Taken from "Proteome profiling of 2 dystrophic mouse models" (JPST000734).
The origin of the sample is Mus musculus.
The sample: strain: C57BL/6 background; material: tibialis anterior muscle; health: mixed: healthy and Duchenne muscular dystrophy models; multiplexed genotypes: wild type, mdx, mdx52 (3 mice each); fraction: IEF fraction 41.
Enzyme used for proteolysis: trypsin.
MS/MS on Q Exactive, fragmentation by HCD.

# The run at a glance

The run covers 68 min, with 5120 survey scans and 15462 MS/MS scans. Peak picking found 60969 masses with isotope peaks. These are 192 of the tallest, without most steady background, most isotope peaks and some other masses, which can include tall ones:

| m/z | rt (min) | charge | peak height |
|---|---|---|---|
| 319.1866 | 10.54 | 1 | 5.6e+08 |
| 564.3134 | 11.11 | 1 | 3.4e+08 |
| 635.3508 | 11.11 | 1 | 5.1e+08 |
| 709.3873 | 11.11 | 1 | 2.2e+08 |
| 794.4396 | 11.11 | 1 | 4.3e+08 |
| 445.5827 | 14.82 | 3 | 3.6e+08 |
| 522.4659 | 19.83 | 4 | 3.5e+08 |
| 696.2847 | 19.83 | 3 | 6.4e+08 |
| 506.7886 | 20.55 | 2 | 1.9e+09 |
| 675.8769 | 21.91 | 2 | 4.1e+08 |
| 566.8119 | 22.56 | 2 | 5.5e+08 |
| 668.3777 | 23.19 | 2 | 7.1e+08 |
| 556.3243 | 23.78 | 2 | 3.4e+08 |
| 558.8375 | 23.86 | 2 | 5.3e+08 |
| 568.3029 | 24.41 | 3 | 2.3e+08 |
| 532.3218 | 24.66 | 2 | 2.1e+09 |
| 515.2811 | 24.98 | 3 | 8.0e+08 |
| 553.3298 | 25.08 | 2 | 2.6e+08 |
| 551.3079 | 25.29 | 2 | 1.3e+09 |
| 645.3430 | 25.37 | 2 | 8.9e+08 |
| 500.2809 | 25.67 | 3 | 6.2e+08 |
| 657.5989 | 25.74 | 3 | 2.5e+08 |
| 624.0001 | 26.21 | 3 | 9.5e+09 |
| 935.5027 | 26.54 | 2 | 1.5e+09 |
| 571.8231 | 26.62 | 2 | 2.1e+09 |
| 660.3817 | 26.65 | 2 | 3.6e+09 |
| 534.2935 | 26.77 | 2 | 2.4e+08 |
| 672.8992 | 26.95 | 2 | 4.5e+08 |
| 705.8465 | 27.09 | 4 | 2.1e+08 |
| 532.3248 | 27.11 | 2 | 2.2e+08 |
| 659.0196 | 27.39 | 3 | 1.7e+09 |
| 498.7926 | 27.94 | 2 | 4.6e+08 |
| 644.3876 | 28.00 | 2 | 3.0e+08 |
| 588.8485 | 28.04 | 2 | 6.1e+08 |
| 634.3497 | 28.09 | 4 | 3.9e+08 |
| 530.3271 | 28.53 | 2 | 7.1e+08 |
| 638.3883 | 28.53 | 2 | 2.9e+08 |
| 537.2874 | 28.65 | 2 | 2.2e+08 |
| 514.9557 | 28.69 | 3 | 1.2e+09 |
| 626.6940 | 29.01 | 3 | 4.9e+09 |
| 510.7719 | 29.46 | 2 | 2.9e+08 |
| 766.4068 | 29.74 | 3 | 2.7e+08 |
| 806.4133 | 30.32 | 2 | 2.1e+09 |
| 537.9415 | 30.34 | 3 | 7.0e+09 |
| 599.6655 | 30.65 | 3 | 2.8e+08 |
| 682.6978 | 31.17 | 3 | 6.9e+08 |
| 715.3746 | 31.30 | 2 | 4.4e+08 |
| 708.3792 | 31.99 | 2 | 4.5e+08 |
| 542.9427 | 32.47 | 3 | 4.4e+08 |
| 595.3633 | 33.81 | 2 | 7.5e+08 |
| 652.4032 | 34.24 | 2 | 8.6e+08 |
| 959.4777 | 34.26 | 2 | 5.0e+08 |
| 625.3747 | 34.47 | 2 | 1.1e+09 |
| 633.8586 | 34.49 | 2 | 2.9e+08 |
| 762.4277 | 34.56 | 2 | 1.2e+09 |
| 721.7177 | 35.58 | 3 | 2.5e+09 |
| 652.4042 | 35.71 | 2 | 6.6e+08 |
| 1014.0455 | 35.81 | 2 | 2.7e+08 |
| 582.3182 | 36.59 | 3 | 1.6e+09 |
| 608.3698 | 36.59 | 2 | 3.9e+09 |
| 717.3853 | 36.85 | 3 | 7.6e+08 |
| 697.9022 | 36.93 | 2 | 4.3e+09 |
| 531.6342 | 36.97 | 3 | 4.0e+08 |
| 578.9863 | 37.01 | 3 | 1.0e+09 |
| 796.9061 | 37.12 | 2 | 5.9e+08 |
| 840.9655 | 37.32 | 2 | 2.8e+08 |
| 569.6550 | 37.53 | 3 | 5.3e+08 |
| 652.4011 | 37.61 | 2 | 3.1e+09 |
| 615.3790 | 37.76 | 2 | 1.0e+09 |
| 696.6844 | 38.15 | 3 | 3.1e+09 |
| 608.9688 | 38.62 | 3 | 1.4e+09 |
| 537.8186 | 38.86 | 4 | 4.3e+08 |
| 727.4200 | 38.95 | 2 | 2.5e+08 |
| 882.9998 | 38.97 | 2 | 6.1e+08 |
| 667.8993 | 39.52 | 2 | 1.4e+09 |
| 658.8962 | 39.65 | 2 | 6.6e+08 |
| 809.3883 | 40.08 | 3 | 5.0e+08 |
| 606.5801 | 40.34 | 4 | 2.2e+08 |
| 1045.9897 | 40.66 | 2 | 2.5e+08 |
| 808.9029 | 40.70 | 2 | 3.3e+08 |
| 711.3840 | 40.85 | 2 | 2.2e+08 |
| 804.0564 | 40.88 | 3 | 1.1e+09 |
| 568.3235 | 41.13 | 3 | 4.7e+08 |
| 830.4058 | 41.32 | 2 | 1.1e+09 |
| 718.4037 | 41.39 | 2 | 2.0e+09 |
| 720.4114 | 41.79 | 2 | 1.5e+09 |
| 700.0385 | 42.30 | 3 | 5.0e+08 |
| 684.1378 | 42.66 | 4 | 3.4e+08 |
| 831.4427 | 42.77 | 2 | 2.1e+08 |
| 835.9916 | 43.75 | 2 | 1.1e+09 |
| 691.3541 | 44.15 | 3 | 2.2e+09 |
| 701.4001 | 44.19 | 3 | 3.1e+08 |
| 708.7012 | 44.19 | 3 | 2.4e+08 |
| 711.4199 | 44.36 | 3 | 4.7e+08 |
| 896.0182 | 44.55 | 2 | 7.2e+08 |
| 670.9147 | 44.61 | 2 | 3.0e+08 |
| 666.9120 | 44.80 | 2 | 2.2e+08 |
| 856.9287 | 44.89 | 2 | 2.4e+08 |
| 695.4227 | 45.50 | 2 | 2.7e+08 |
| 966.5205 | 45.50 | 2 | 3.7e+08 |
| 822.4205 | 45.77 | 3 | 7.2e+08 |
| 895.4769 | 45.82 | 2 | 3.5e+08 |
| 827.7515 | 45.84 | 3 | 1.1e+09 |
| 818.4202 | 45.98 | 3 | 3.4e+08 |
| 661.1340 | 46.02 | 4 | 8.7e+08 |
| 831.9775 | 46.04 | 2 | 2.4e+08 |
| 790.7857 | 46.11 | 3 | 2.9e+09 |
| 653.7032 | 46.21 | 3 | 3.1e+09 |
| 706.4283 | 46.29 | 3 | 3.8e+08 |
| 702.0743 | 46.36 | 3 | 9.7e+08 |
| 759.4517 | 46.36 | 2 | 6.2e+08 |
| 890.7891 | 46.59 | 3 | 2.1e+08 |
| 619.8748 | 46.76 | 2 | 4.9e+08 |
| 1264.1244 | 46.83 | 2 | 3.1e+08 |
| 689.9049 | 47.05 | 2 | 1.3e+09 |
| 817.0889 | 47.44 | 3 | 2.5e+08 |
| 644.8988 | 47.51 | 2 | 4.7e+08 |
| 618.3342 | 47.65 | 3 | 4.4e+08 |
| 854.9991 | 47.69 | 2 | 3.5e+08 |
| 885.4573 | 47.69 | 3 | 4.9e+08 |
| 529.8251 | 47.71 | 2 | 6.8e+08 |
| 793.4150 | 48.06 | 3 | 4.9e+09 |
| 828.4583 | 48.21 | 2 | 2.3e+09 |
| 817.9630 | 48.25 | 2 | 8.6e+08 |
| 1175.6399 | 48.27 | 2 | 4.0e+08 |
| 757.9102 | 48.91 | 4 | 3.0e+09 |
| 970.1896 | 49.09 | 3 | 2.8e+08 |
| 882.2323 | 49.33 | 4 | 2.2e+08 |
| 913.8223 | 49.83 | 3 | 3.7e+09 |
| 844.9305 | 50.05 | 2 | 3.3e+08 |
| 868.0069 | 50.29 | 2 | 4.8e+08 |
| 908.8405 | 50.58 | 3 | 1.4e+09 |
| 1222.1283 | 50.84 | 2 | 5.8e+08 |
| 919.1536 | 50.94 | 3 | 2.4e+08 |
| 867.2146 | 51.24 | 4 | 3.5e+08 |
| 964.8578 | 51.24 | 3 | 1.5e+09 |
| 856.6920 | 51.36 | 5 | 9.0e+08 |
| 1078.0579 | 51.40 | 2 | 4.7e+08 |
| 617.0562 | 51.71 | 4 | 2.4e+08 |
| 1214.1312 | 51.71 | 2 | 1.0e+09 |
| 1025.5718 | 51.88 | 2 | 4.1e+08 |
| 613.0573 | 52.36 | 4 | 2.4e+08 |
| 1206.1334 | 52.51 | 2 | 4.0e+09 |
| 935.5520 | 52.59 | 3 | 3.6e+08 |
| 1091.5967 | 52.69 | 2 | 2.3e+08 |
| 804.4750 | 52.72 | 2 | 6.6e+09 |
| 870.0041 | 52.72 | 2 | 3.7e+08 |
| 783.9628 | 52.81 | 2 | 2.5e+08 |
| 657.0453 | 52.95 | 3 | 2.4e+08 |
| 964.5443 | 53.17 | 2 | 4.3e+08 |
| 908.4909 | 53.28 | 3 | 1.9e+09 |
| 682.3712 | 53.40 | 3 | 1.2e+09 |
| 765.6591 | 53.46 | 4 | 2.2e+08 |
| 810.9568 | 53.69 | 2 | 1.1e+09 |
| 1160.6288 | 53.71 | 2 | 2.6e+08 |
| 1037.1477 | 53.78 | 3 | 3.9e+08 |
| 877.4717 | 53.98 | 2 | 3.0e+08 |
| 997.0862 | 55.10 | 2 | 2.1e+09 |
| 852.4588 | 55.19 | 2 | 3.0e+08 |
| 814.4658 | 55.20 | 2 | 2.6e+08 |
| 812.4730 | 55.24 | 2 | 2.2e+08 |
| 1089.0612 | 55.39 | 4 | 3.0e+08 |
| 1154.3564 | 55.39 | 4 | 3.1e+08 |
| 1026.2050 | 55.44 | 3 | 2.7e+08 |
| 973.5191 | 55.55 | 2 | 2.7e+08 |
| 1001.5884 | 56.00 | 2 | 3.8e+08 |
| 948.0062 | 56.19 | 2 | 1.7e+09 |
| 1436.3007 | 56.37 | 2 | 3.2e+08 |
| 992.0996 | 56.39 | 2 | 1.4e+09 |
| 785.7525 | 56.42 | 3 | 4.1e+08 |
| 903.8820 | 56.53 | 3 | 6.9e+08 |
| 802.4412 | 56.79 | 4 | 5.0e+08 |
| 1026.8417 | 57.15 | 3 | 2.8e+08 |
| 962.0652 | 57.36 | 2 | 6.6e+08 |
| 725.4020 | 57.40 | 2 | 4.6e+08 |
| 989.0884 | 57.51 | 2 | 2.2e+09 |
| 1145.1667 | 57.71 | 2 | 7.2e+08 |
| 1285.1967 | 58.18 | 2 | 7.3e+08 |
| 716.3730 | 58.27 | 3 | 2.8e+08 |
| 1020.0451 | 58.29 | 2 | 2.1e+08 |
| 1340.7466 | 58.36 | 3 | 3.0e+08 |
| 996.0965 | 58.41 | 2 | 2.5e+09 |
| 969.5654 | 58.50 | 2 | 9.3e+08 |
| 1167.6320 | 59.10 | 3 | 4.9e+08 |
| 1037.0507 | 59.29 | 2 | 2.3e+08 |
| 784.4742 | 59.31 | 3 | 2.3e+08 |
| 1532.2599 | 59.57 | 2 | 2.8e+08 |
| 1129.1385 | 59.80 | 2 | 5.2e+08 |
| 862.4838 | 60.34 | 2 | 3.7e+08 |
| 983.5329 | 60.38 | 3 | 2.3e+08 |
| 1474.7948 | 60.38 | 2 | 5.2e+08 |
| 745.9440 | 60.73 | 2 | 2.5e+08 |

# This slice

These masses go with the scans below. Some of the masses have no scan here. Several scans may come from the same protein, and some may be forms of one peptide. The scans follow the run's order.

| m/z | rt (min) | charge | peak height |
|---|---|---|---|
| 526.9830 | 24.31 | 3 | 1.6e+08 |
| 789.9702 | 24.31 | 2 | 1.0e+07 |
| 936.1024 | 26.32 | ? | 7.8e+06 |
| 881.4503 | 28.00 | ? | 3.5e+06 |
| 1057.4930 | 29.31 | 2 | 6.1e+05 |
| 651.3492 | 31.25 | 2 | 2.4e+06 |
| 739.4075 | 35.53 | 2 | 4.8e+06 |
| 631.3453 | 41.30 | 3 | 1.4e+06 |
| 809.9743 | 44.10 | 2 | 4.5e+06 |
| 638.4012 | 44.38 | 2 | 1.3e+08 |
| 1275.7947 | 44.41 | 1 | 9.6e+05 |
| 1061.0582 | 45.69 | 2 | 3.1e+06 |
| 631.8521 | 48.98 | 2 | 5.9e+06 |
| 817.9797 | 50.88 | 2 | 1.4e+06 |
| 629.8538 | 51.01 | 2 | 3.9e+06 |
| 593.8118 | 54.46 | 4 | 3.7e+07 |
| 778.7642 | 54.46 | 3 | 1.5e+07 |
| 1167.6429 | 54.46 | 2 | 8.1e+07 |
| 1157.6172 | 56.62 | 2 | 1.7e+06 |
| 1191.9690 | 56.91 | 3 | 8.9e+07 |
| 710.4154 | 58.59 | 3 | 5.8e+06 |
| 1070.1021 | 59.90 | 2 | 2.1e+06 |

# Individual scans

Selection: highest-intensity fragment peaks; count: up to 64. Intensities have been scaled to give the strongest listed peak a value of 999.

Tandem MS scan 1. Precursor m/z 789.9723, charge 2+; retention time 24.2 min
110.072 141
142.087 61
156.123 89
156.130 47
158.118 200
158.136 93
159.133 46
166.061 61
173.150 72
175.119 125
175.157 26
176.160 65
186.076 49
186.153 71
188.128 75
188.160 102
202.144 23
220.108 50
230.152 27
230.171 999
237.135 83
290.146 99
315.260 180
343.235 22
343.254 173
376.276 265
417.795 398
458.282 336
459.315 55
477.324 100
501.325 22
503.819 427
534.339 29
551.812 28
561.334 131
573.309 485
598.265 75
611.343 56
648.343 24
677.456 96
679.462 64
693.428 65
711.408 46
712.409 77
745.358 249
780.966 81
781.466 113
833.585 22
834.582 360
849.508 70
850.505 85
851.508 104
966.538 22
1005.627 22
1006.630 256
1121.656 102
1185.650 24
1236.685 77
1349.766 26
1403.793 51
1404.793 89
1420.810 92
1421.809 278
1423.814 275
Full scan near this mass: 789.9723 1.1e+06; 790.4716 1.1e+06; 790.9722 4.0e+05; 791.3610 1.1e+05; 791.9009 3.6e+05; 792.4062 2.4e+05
What each peak is: 376.276 -> y1, 477.324 -> y2, 834.582 -> y3, 1006.630 -> y5, 503.819 -> y5^2+, 1121.656 -> y6, 561.334 -> y6^2+, 1236.685 -> y7, 343.254 -> b1, 458.282 -> b2, 573.309 -> b3, 745.358 -> b5, 551.812 -> b6^2+, 459.315 -> y2-H2O, 1185.650 -> b7-H2O, 315.260 -> a1, 780.966 -> parent-H2O^2+, 230.171 -> tag ion, 781.466 -> parent-H2O^2+ 13C
Proposed peptides:
#1 (+229.16)-IDDGDK(+229.16)TK(+229.16), almost certain, 98%

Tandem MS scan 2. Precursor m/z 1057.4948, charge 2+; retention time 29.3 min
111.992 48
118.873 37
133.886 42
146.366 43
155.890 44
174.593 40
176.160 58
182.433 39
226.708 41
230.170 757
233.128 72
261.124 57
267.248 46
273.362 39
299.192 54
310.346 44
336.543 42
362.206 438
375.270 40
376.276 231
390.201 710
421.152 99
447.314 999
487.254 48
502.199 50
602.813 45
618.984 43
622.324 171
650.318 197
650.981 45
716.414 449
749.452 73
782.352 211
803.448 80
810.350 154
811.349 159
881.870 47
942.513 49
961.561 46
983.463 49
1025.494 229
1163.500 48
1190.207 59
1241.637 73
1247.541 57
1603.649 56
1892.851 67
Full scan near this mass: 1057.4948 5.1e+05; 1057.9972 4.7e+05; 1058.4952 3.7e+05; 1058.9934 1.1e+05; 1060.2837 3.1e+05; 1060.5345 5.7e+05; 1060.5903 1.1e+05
What each peak is: 376.276 -> y1, 447.314 -> y2, 716.414 -> y5, 803.448 -> y6, 390.201 -> b1, 487.254 -> b2, 650.318 -> b3, 810.350 -> b4, 1247.541 -> b8-CH4SO, 362.206 -> a1, 622.324 -> a3, 782.352 -> a4, 1025.494 -> parent-CH4SO^2+, 233.128 -> int(PY-CO), 261.124 -> int(PY), 421.152 -> int(PYC(+57.02)), 502.199 -> int(PM(+15.99)EQ), 230.170 -> tag ion, 811.349 -> b4 13C
Proposed peptides:
#1 (+229.16)-C(+57.02)PYC(+57.02)PM(+15.99)EQSPGDAK(+229.16), almost certain, 99%

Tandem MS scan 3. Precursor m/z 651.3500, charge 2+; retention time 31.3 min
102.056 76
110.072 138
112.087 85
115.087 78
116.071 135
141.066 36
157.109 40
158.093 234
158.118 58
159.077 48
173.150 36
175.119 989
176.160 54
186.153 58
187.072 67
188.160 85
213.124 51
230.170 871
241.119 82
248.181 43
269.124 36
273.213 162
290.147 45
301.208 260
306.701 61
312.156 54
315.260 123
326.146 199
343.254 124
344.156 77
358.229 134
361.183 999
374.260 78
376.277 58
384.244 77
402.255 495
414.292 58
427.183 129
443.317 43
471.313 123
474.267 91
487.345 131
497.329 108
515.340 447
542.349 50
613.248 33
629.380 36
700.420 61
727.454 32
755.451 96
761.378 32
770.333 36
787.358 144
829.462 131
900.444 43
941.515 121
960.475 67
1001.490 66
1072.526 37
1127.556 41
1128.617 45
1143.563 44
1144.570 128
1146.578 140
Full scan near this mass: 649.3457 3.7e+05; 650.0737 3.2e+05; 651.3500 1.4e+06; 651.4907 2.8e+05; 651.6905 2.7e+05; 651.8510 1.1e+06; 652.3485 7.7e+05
What each peak is: 175.119 -> y1, 361.183 -> y3, 787.358 -> y7, 900.444 -> y8, 1001.490 -> y9, 301.208 -> b1, 402.255 -> b2, 515.340 -> b3, 755.451 -> b5, 941.515 -> b7, 157.109 -> y1-H2O, 158.093 -> y1-NH3, 344.156 -> y3-NH3, 770.333 -> y7-NH3, 384.244 -> b2-H2O, 497.329 -> b3-H2O, 273.213 -> a1, 374.260 -> a2, 487.345 -> a3, 727.454 -> a5, 159.077 -> int(AD-CO), 187.072 -> int(AD), 213.124 -> int(PE(+14.02)-CO), 241.119 -> int(PE(+14.02)), 312.156 -> int(PE(+14.02)A), 427.183 -> int(PE(+14.02)AD), 613.248 -> int(PE(+14.02)ADGE), 102.056 -> immonium E, 112.087 -> immonium R-NH3, 230.170 -> tag ion
Proposed peptides:
#1 (+229.16)-ATLPE(+14.02)ADGER, highly likely, 90%

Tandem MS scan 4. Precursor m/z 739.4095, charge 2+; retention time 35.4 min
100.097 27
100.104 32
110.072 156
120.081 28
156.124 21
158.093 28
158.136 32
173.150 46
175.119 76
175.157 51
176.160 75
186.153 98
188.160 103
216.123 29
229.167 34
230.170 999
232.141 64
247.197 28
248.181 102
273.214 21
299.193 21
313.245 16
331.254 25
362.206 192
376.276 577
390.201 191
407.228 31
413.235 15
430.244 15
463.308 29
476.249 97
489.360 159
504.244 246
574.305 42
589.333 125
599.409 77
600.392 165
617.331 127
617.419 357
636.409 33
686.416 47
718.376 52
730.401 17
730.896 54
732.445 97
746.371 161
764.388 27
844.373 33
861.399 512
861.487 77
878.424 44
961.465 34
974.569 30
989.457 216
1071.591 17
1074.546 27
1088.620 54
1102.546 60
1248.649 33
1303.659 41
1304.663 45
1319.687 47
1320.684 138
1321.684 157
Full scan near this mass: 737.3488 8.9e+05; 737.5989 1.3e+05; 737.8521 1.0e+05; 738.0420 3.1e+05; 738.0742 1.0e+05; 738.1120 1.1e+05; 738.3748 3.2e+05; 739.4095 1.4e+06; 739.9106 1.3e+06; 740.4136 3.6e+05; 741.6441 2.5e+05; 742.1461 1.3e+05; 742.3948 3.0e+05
What each peak is: 376.276 -> y1, 489.360 -> y2, 617.419 -> y3, 732.445 -> y4, 861.487 -> y5, 974.569 -> y6, 1088.620 -> y7, 390.201 -> b1, 504.244 -> b2, 617.331 -> b3, 746.371 -> b4, 861.399 -> b5, 989.457 -> b6, 1102.546 -> b7, 599.409 -> y3-H2O, 600.392 -> y3-NH3, 1071.591 -> y7-NH3, 844.373 -> b5-NH3, 362.206 -> a1, 476.249 -> a2, 589.333 -> a3, 718.376 -> a4, 961.465 -> a6, 1074.546 -> a7, 730.401 -> parent-H2O^2+, 730.896 -> parent-NH3^2+, 230.170 -> tag ion
Proposed peptides:
#1 (+229.16)-C(+57.02)NLEDQIK(+229.16), almost certain, 99%

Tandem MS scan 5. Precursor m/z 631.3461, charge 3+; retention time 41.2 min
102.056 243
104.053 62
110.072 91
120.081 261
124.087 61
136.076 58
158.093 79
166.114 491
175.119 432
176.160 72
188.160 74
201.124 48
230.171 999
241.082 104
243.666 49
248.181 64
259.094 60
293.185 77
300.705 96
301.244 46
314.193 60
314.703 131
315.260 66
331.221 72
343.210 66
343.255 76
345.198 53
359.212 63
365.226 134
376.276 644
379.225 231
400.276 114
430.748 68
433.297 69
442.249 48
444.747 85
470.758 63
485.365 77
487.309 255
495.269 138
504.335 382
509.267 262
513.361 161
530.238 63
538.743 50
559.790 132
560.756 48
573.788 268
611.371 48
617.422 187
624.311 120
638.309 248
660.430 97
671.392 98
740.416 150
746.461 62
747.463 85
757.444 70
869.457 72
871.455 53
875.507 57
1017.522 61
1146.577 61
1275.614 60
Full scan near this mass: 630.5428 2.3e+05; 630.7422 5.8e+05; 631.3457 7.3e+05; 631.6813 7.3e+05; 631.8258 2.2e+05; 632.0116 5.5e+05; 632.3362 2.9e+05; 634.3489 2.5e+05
What each peak is: 376.276 -> y1, 504.335 -> y2, 617.422 -> y3, 746.461 -> y4, 875.507 -> y5, 314.703 -> b3^2+, 757.444 -> b4, 379.225 -> b4^2+, 444.747 -> b5^2+, 1017.522 -> b6, 509.267 -> b6^2+, 1146.577 -> b7, 573.788 -> b7^2+, 1275.614 -> b8, 638.309 -> b8^2+, 487.309 -> y2-NH3, 365.226 -> y4-NH3^2+, 559.790 -> y7-NH3^2+, 624.311 -> y8-NH3^2+, 611.371 -> b3-NH3, 740.416 -> b4-NH3, 871.455 -> b5-NH3, 241.082 -> int(EE-H2O), 259.094 -> int(EE), 102.056 -> immonium E, 104.053 -> immonium M, 230.171 -> tag ion
Proposed peptides:
#1 (+229.16)-RIEEMEEELQK(+229.16), almost certain, 99%

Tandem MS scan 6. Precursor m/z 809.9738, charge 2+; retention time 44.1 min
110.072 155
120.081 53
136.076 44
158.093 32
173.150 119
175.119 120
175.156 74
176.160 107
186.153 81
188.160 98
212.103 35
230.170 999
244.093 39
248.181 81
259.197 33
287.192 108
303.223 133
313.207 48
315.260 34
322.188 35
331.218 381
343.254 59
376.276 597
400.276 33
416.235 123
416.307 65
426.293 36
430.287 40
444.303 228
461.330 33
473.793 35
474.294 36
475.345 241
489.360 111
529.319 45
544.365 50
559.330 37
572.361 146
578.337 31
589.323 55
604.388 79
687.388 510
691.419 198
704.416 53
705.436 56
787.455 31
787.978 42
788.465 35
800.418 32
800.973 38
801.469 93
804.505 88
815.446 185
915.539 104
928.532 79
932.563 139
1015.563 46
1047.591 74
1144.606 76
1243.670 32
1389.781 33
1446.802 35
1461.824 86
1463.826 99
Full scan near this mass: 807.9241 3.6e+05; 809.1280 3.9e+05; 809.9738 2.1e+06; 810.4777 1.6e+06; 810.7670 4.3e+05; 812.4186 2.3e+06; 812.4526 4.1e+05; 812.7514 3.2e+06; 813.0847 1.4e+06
What each peak is: 376.276 -> y1, 489.360 -> y2, 604.388 -> y3, 691.419 -> y4, 804.505 -> y5, 932.563 -> y6, 416.235 -> b2, 915.539 -> y6-NH3, 230.170 -> tag ion
Proposed peptides:
#1 (+229.16)-DANRQISDLK(+229.16) isolated at M+1, almost certain, 99%

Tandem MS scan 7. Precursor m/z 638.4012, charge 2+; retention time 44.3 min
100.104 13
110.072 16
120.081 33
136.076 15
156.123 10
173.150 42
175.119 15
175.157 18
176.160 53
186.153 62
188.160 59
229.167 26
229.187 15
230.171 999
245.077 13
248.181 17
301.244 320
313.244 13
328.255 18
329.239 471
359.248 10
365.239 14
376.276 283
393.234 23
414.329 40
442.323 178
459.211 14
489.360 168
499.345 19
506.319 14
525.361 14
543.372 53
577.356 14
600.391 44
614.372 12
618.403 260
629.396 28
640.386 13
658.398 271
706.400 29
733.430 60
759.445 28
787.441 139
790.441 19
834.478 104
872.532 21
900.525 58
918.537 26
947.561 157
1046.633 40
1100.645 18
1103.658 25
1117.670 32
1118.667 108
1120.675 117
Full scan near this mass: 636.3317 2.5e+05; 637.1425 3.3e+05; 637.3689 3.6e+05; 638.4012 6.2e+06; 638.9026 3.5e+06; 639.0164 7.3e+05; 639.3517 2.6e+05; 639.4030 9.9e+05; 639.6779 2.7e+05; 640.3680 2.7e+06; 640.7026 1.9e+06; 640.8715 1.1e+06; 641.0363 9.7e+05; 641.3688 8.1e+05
What each peak is: 376.276 -> y1, 489.360 -> y2, 618.403 -> y3, 733.430 -> y4, 834.478 -> y5, 947.561 -> y6, 329.239 -> b1, 442.323 -> b2, 543.372 -> b3, 658.398 -> b4, 787.441 -> b5, 900.525 -> b6, 359.248 -> y1-NH3, 600.391 -> y3-H2O, 525.361 -> b3-H2O, 640.386 -> b4-H2O, 301.244 -> a1, 414.329 -> a2, 759.445 -> a5, 872.532 -> a6, 629.396 -> parent-H2O^2+, 245.077 -> int(DE), 459.211 -> int(LTDE), 230.171 -> tag ion
Proposed peptides:
#1 (+229.16)-VLTDELK(+229.16), almost certain, 99%

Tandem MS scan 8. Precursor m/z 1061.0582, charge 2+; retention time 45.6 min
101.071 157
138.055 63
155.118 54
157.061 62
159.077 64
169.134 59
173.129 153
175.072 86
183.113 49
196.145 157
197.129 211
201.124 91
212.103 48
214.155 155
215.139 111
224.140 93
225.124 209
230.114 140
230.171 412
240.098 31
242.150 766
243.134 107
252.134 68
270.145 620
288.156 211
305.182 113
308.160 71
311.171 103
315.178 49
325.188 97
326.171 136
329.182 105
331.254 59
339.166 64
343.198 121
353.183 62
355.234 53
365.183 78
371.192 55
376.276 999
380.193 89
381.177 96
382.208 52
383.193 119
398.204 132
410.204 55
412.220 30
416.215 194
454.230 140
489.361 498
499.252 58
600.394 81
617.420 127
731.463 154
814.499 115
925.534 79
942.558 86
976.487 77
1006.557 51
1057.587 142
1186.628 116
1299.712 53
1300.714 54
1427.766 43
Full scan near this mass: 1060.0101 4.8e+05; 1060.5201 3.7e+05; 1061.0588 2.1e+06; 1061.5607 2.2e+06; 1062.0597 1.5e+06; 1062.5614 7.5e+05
What each peak is: 376.276 -> y1, 489.361 -> y2, 617.420 -> y3, 731.463 -> y4, 1006.557 -> y6, 175.072 -> b2, 288.156 -> b3, 416.215 -> b4, 600.394 -> y3-NH3, 814.499 -> y5-CH4SO, 942.558 -> y6-CH4SO, 1057.587 -> y7-CH4SO, 1186.628 -> y8-CH4SO, 1299.712 -> y9-CH4SO, 1427.766 -> y11-CH4SO, 157.061 -> b2-H2O, 270.145 -> b3-H2O, 398.204 -> b4-H2O, 212.103 -> int(TGA-H2O), 230.114 -> int(TGA), 242.150 -> int(GAL), 311.171 -> int(SIQ-H2O), 325.188 -> int(QIT-H2O), 329.182 -> int(SIQ), 343.198 -> int(QIT), 355.234 -> int(IQI), 371.192 -> int(GALE), 101.071 -> immonium Q, 230.171 -> tag ion, 1300.714 -> y9-CH4SO 13C
Proposed peptides:
#1 SSIQITGALEDQM(+15.99)NQLK(+229.16), almost certain, 99%

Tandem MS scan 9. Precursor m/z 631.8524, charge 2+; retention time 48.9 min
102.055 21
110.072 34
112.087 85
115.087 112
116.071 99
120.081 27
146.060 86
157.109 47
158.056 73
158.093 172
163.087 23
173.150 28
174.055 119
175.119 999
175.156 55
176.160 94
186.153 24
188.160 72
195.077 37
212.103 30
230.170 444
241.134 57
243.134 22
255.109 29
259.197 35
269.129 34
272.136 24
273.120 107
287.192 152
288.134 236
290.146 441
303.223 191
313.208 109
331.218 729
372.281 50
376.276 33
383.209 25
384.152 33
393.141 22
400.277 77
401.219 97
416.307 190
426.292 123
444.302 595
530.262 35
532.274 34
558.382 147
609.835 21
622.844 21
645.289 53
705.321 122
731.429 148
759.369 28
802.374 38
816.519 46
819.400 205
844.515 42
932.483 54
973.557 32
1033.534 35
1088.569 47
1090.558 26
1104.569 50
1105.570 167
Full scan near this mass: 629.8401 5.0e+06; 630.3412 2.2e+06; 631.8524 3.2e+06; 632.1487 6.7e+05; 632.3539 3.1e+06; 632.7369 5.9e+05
What each peak is: 175.119 -> y1, 290.146 -> y2, 532.274 -> y4, 819.400 -> y6, 932.483 -> y7, 331.218 -> b1, 444.302 -> b2, 731.429 -> b4, 844.515 -> b5, 973.557 -> b6, 157.109 -> y1-H2O, 158.093 -> y1-NH3, 272.136 -> y2-H2O, 273.120 -> y2-NH3, 705.321 -> y5-NH3, 802.374 -> y6-NH3, 426.292 -> b2-H2O, 303.223 -> a1, 416.307 -> a2, 816.519 -> a5, 622.844 -> parent-H2O^2+, 243.134 -> int(LE), 288.134 -> int(PW(+3.99)), 401.219 -> int(IPW(+3.99)), 530.262 -> int(PW(+3.99)LE), 645.289 -> int(PW(+3.99)LED), 102.055 -> immonium E, 112.087 -> immonium R-NH3, 230.170 -> tag ion
Proposed peptides:
#1 (+229.16)-TIPW(+3.99)LEDR, highly likely, 90%

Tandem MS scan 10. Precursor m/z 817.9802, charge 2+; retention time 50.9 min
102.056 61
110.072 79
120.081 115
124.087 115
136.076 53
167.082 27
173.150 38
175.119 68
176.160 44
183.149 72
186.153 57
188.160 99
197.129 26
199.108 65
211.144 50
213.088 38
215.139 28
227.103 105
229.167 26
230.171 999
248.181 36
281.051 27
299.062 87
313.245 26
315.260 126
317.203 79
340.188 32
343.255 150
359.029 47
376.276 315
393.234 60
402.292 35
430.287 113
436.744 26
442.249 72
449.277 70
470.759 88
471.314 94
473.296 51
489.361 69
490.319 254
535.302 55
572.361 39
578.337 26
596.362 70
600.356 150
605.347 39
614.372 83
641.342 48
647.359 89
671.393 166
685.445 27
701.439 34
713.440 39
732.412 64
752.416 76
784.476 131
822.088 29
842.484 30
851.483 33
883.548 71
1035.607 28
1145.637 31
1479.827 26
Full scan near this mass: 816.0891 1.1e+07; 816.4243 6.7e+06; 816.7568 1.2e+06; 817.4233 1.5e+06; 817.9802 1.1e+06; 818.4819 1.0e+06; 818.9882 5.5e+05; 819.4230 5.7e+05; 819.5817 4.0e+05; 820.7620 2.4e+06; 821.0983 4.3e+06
What each peak is: 376.276 -> y1, 490.319 -> y2, 605.347 -> y3, 752.416 -> y4, 851.483 -> y5, 1035.607 -> y7, 343.255 -> b1, 471.314 -> b2, 600.356 -> b3, 671.393 -> b4, 784.476 -> b5, 883.548 -> b6, 1145.637 -> b8, 473.296 -> y2-NH3, 315.260 -> a1, 572.361 -> a3, 102.056 -> immonium E, 120.081 -> immonium F, 230.171 -> tag ion
Proposed peptides:
#1 (+229.16)-IQEALVFDNK(+229.16), almost certain, 99%

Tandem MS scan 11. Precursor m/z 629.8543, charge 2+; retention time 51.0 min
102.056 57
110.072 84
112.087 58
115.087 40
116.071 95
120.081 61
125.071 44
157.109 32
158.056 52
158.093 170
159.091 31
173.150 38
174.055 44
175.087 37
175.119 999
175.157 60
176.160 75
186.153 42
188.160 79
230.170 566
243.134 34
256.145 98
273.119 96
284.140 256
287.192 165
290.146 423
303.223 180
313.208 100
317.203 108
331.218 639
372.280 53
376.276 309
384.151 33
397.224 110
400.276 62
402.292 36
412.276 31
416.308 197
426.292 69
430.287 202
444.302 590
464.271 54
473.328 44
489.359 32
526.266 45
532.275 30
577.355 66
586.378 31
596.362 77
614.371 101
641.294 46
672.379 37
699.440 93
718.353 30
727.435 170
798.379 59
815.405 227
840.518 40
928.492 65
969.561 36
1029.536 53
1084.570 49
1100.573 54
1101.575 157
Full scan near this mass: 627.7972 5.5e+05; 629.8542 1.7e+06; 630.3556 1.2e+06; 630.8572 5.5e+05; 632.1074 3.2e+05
Compared with scan 9, the neutral mass is about 4.00 Da lighter. Shared peaks include that scan's b1, b2, y1, y2 and y4. Moved by the same mass: that scan's b4 to 727.435, b5 to 840.518, b6 to 969.561, y6 to 815.405, y7 to 928.492.
What each peak is: 175.119 -> y1, 290.146 -> y2, 532.275 -> y4, 718.353 -> y5, 815.405 -> y6, 928.492 -> y7, 331.218 -> b1, 444.302 -> b2, 727.435 -> b4, 840.518 -> b5, 969.561 -> b6, 157.109 -> y1-H2O, 158.093 -> y1-NH3, 273.119 -> y2-NH3, 798.379 -> y6-NH3, 426.292 -> b2-H2O, 303.223 -> a1, 416.308 -> a2, 699.440 -> a4, 243.134 -> int(LE), 256.145 -> int(PW-CO), 284.140 -> int(PW), 397.224 -> int(IPW), 526.266 -> int(PWLE), 641.294 -> int(PWLED), 102.056 -> immonium E, 112.087 -> immonium R-NH3, 159.091 -> immonium W, 230.170 -> tag ion
Proposed peptides:
#1 (+229.16)-TIPWLEDR, almost certain, 99%

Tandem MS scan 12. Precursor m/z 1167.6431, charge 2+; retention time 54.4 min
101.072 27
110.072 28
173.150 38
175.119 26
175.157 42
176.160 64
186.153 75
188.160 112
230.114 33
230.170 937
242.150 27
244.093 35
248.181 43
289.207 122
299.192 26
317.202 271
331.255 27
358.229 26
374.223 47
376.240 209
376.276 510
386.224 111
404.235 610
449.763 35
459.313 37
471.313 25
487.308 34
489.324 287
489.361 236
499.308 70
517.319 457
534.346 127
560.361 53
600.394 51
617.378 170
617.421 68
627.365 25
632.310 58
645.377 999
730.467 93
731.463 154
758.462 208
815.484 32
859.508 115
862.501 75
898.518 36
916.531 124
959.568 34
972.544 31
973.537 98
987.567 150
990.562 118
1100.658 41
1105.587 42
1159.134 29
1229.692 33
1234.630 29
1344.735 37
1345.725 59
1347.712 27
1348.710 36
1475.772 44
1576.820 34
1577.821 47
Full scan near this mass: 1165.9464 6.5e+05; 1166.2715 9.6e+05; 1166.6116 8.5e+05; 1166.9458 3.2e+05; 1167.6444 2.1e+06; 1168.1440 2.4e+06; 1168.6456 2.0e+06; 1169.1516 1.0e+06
Against scan 8, the neutral mass is about 213.17 Da heavier. Recurring here: that scan's y1, y2, y3 and y4.
What each peak is: 376.276 -> y1, 489.361 -> y2, 617.421 -> y3, 731.463 -> y4, 862.501 -> y5, 990.562 -> y6, 1105.587 -> y7, 1234.630 -> y8, 1347.712 -> y9, 1475.772 -> y11, 1576.820 -> y12, 317.202 -> b1, 404.235 -> b2, 517.319 -> b3, 645.377 -> b4, 758.462 -> b5, 859.508 -> b6, 916.531 -> b7, 987.567 -> b8, 1100.658 -> b9, 1229.692 -> b10, 600.394 -> y3-NH3, 973.537 -> y6-NH3, 386.224 -> b2-H2O, 499.308 -> b3-H2O, 627.365 -> b4-H2O, 898.518 -> b7-H2O, 289.207 -> a1, 376.240 -> a2, 489.324 -> a3, 617.378 -> a4, 730.467 -> a5, 959.568 -> a8, 1159.134 -> parent-NH3^2+, 230.114 -> int(TGA), 242.150 -> int(IQ), 244.093 -> int(DQ), 101.072 -> immonium Q, 230.170 -> tag ion, 1348.710 -> y9 13C, 1577.821 -> y12 13C
Proposed peptides:
#1 (+229.16)-SSIQITGALEDQMNQLK(+229.16), almost certain, 99%

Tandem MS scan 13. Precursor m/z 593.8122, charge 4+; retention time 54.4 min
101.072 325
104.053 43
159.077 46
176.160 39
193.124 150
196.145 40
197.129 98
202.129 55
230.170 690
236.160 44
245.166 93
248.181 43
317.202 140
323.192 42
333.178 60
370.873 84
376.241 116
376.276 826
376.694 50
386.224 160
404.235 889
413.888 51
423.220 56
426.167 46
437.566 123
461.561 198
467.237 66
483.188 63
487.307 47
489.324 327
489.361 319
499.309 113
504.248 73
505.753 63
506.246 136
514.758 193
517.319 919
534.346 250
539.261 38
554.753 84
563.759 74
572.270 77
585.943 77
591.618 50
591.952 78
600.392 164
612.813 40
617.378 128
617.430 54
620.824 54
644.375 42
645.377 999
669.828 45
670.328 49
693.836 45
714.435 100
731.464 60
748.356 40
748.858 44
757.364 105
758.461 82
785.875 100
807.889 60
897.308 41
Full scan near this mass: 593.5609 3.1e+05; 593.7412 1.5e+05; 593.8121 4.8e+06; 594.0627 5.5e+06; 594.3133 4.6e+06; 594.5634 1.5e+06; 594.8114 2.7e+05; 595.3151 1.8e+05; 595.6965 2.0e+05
Compared with scan 12, the neutral mass is about 37.95 Da heavier. Recurring here: scan 12's b1, b2, b3, b4, b5, y1, y2 and y4.
What each peak is: 376.276 -> y1, 489.361 -> y2, 731.464 -> y4, 572.270 -> y7^2+, 757.364 -> y11^2+, 807.889 -> y12^2+, 317.202 -> b1, 404.235 -> b2, 517.319 -> b3, 645.377 -> b4, 758.461 -> b5, 600.392 -> y3-NH3, 714.435 -> y4-NH3, 563.759 -> y7-NH3^2+, 748.356 -> y11-H2O^2+, 386.224 -> b2-H2O, 499.309 -> b3-H2O, 376.241 -> a2, 489.324 -> a3, 159.077 -> int(TG), 101.072 -> immonium Q, 104.053 -> immonium M, 230.170 -> tag ion, 748.858 -> y11-H2O^2+ 13C
Proposed peptides:
#1 (+229.16)-SSIQITGALEDQMNQLK(+229.16) plus a calcium ion in place of two protons (+37.947 Da), site not determined, highly likely, 90%

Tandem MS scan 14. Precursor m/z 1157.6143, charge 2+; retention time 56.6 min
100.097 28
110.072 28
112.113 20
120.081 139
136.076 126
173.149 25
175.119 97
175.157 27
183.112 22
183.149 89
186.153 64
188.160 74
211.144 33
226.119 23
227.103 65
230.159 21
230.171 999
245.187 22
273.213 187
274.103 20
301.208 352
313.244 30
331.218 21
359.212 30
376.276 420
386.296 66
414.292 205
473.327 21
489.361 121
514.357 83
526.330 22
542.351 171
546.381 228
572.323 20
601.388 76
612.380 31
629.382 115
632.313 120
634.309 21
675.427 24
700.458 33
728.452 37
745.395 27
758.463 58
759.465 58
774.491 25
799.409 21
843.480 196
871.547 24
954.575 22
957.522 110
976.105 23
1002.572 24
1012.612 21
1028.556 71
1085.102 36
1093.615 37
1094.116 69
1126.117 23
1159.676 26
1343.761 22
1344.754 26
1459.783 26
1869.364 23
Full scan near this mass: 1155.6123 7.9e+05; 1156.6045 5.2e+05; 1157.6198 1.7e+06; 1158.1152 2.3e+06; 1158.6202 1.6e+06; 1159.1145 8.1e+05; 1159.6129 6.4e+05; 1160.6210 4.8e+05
What each peak is: 376.276 -> y1, 489.361 -> y2, 546.381 -> y3, 675.427 -> y4, 301.208 -> b1, 414.292 -> b2, 542.351 -> b3, 629.382 -> b4, 728.452 -> b5, 843.480 -> b6, 957.522 -> b7, 1028.556 -> b8, 758.463 -> y5-CH4SO, 871.547 -> y6-CH4SO, 273.213 -> a1, 386.296 -> a2, 514.357 -> a3, 601.388 -> a4, 700.458 -> a5, 120.081 -> immonium F, 230.171 -> tag ion
Proposed peptides:
#1 (+229.16)-ALQSVDNAFGM(+15.99)LM(+15.99)EGLK(+229.16), almost certain, 99%

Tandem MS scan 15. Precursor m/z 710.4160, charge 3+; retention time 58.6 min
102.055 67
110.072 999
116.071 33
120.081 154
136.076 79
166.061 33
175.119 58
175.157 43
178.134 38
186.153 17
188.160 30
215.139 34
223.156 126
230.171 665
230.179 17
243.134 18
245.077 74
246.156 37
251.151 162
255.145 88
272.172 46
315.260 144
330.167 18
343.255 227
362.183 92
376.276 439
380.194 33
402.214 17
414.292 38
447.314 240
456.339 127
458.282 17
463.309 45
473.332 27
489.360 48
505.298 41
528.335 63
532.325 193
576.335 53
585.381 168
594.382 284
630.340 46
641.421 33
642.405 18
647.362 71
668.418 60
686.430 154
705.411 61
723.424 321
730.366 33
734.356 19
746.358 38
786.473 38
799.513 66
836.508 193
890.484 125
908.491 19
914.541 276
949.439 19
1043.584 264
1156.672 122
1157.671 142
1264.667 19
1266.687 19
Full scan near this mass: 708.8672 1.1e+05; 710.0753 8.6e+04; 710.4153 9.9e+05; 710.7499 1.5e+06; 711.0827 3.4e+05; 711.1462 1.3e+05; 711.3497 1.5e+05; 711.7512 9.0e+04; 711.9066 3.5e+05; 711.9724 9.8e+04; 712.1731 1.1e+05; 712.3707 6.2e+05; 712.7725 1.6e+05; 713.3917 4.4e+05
What each peak is: 376.276 -> y1, 447.314 -> y2, 594.382 -> y3, 723.424 -> y4, 836.508 -> y5, 343.255 -> b1, 456.339 -> b2, 585.381 -> b3, 686.430 -> b4, 799.513 -> b5, 914.541 -> b6, 1043.584 -> b7, 1156.672 -> b8, 647.362 -> b9^2+, 705.411 -> y4-H2O, 668.418 -> b4-H2O, 315.260 -> a1, 215.139 -> int(TI), 223.156 -> int(LH-CO), 243.134 -> int(LE), 245.077 -> int(DQ(+0.98)), 251.151 -> int(LH), 330.167 -> int(TID), 380.194 -> int(Q(+0.98)LH), 102.055 -> immonium E, 110.072 -> immonium H, 120.081 -> immonium F, 230.171 -> tag ion, 1157.671 -> b8 13C
Proposed peptides:
#1 (+229.16)-LLETIDQ(+0.98)LHLEFAK(+229.16), almost certain, 99%

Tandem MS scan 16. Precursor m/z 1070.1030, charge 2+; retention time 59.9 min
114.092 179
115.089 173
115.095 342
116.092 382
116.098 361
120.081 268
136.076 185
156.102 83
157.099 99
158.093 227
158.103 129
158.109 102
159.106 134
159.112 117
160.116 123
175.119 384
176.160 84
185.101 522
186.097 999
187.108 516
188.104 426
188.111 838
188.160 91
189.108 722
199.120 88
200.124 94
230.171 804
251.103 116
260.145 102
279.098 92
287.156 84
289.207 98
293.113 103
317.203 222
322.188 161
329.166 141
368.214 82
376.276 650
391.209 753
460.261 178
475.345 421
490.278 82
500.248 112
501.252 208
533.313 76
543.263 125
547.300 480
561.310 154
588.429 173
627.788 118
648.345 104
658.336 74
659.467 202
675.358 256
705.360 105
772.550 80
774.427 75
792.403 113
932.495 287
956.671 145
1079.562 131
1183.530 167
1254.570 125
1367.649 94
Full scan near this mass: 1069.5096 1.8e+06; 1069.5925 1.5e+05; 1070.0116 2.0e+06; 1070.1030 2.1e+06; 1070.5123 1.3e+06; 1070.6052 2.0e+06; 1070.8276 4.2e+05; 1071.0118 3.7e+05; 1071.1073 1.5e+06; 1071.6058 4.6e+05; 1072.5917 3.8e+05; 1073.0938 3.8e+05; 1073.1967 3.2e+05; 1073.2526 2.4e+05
What each peak is: 376.276 -> y1, 475.345 -> y2, 588.429 -> y3, 659.467 -> y4, 772.550 -> y5, 956.671 -> y7, 317.203 -> b1, 460.261 -> b2, 561.310 -> b3, 648.345 -> b4, 705.360 -> b5, 1183.530 -> b9, 1254.570 -> b10, 1367.649 -> b11, 289.207 -> a1, 533.313 -> a3, 120.081 -> immonium F, 230.171 -> tag ion
Proposed peptides:
#1 (+229.16)-SE(+14.02)TSGSFEDALLAIVK(+229.16), highly likely, 90%

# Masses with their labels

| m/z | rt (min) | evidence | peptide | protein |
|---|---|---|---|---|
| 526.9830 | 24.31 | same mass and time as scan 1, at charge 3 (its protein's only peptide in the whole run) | (+229.16)-IDDGDK(+229.16)TK(+229.16) | Bzw2 (rests on one peptide) |
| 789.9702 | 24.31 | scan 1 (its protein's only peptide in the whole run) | (+229.16)-IDDGDK(+229.16)TK(+229.16) | Bzw2 (rests on one peptide) |
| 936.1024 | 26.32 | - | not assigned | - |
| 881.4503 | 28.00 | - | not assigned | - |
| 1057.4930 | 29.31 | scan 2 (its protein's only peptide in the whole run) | (+229.16)-C(+57.02)PYC(+57.02)PM(+15.99)EQSPGDAK(+229.16) | Rmnd5a (rests on one peptide) |
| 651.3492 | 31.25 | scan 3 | (+229.16)-ATLPE(+14.02)ADGER | Actn2 |
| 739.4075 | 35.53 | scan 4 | (+229.16)-C(+57.02)NLEDQIK(+229.16) | Mia3 |
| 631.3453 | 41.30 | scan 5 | (+229.16)-RIEEMEEELQK(+229.16) | Mia3 |
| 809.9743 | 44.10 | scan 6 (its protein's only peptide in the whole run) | (+229.16)-DANRQISDLK(+229.16) isolated at M+1 | Lrrfip1 (or a close relative) (rests on one peptide) |
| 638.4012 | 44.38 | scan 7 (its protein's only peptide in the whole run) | (+229.16)-VLTDELK(+229.16) | Tgfbi (rests on one peptide) |
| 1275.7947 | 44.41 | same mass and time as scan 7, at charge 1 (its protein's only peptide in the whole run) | (+229.16)-VLTDELK(+229.16) | Tgfbi (rests on one peptide) |
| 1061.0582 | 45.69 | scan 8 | SSIQITGALEDQM(+15.99)NQLK(+229.16) | Actn2 |
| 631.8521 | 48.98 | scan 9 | (+229.16)-TIPW(+3.99)LEDR | Actn4 |
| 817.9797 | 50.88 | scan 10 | (+229.16)-IQEALVFDNK(+229.16) | Actn2 |
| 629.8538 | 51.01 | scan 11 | (+229.16)-TIPWLEDR | Actn4 |
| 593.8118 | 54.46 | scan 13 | (+229.16)-SSIQITGALEDQMNQLK(+229.16) with a calcium ion in place of two protons (+37.947 Da) (unlocalised) | Actn2 |
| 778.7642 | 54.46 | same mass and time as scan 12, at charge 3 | (+229.16)-SSIQITGALEDQMNQLK(+229.16) | Actn2 |
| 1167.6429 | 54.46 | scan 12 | (+229.16)-SSIQITGALEDQMNQLK(+229.16) | Actn2 |
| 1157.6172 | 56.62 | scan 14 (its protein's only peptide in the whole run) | (+229.16)-ALQSVDNAFGM(+15.99)LM(+15.99)EGLK(+229.16) | Enpp3 (rests on one peptide) |
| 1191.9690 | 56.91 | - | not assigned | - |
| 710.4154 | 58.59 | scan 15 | (+229.16)-LLETIDQ(+0.98)LHLEFAK(+229.16) | Actn2 |
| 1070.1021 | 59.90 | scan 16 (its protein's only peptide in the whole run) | (+229.16)-SE(+14.02)TSGSFEDALLAIVK(+229.16) | Anxa4 (rests on one peptide) |

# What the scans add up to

- Scans 3, 8, 10, 12, 13 and 15: 4 peptides of Alpha-actinin-2 (Actn2, Q9JI91). These scans cover residues 510-523, 563-572, 663-679 and 702-711 of its 894 residues.
- Scans 4 and 5: 2 peptides of Transport and Golgi organization protein 1 homolog (Mia3, Q8BI84). These scans cover residues 1513-1520 and 1599-1609 of its 1930 residues.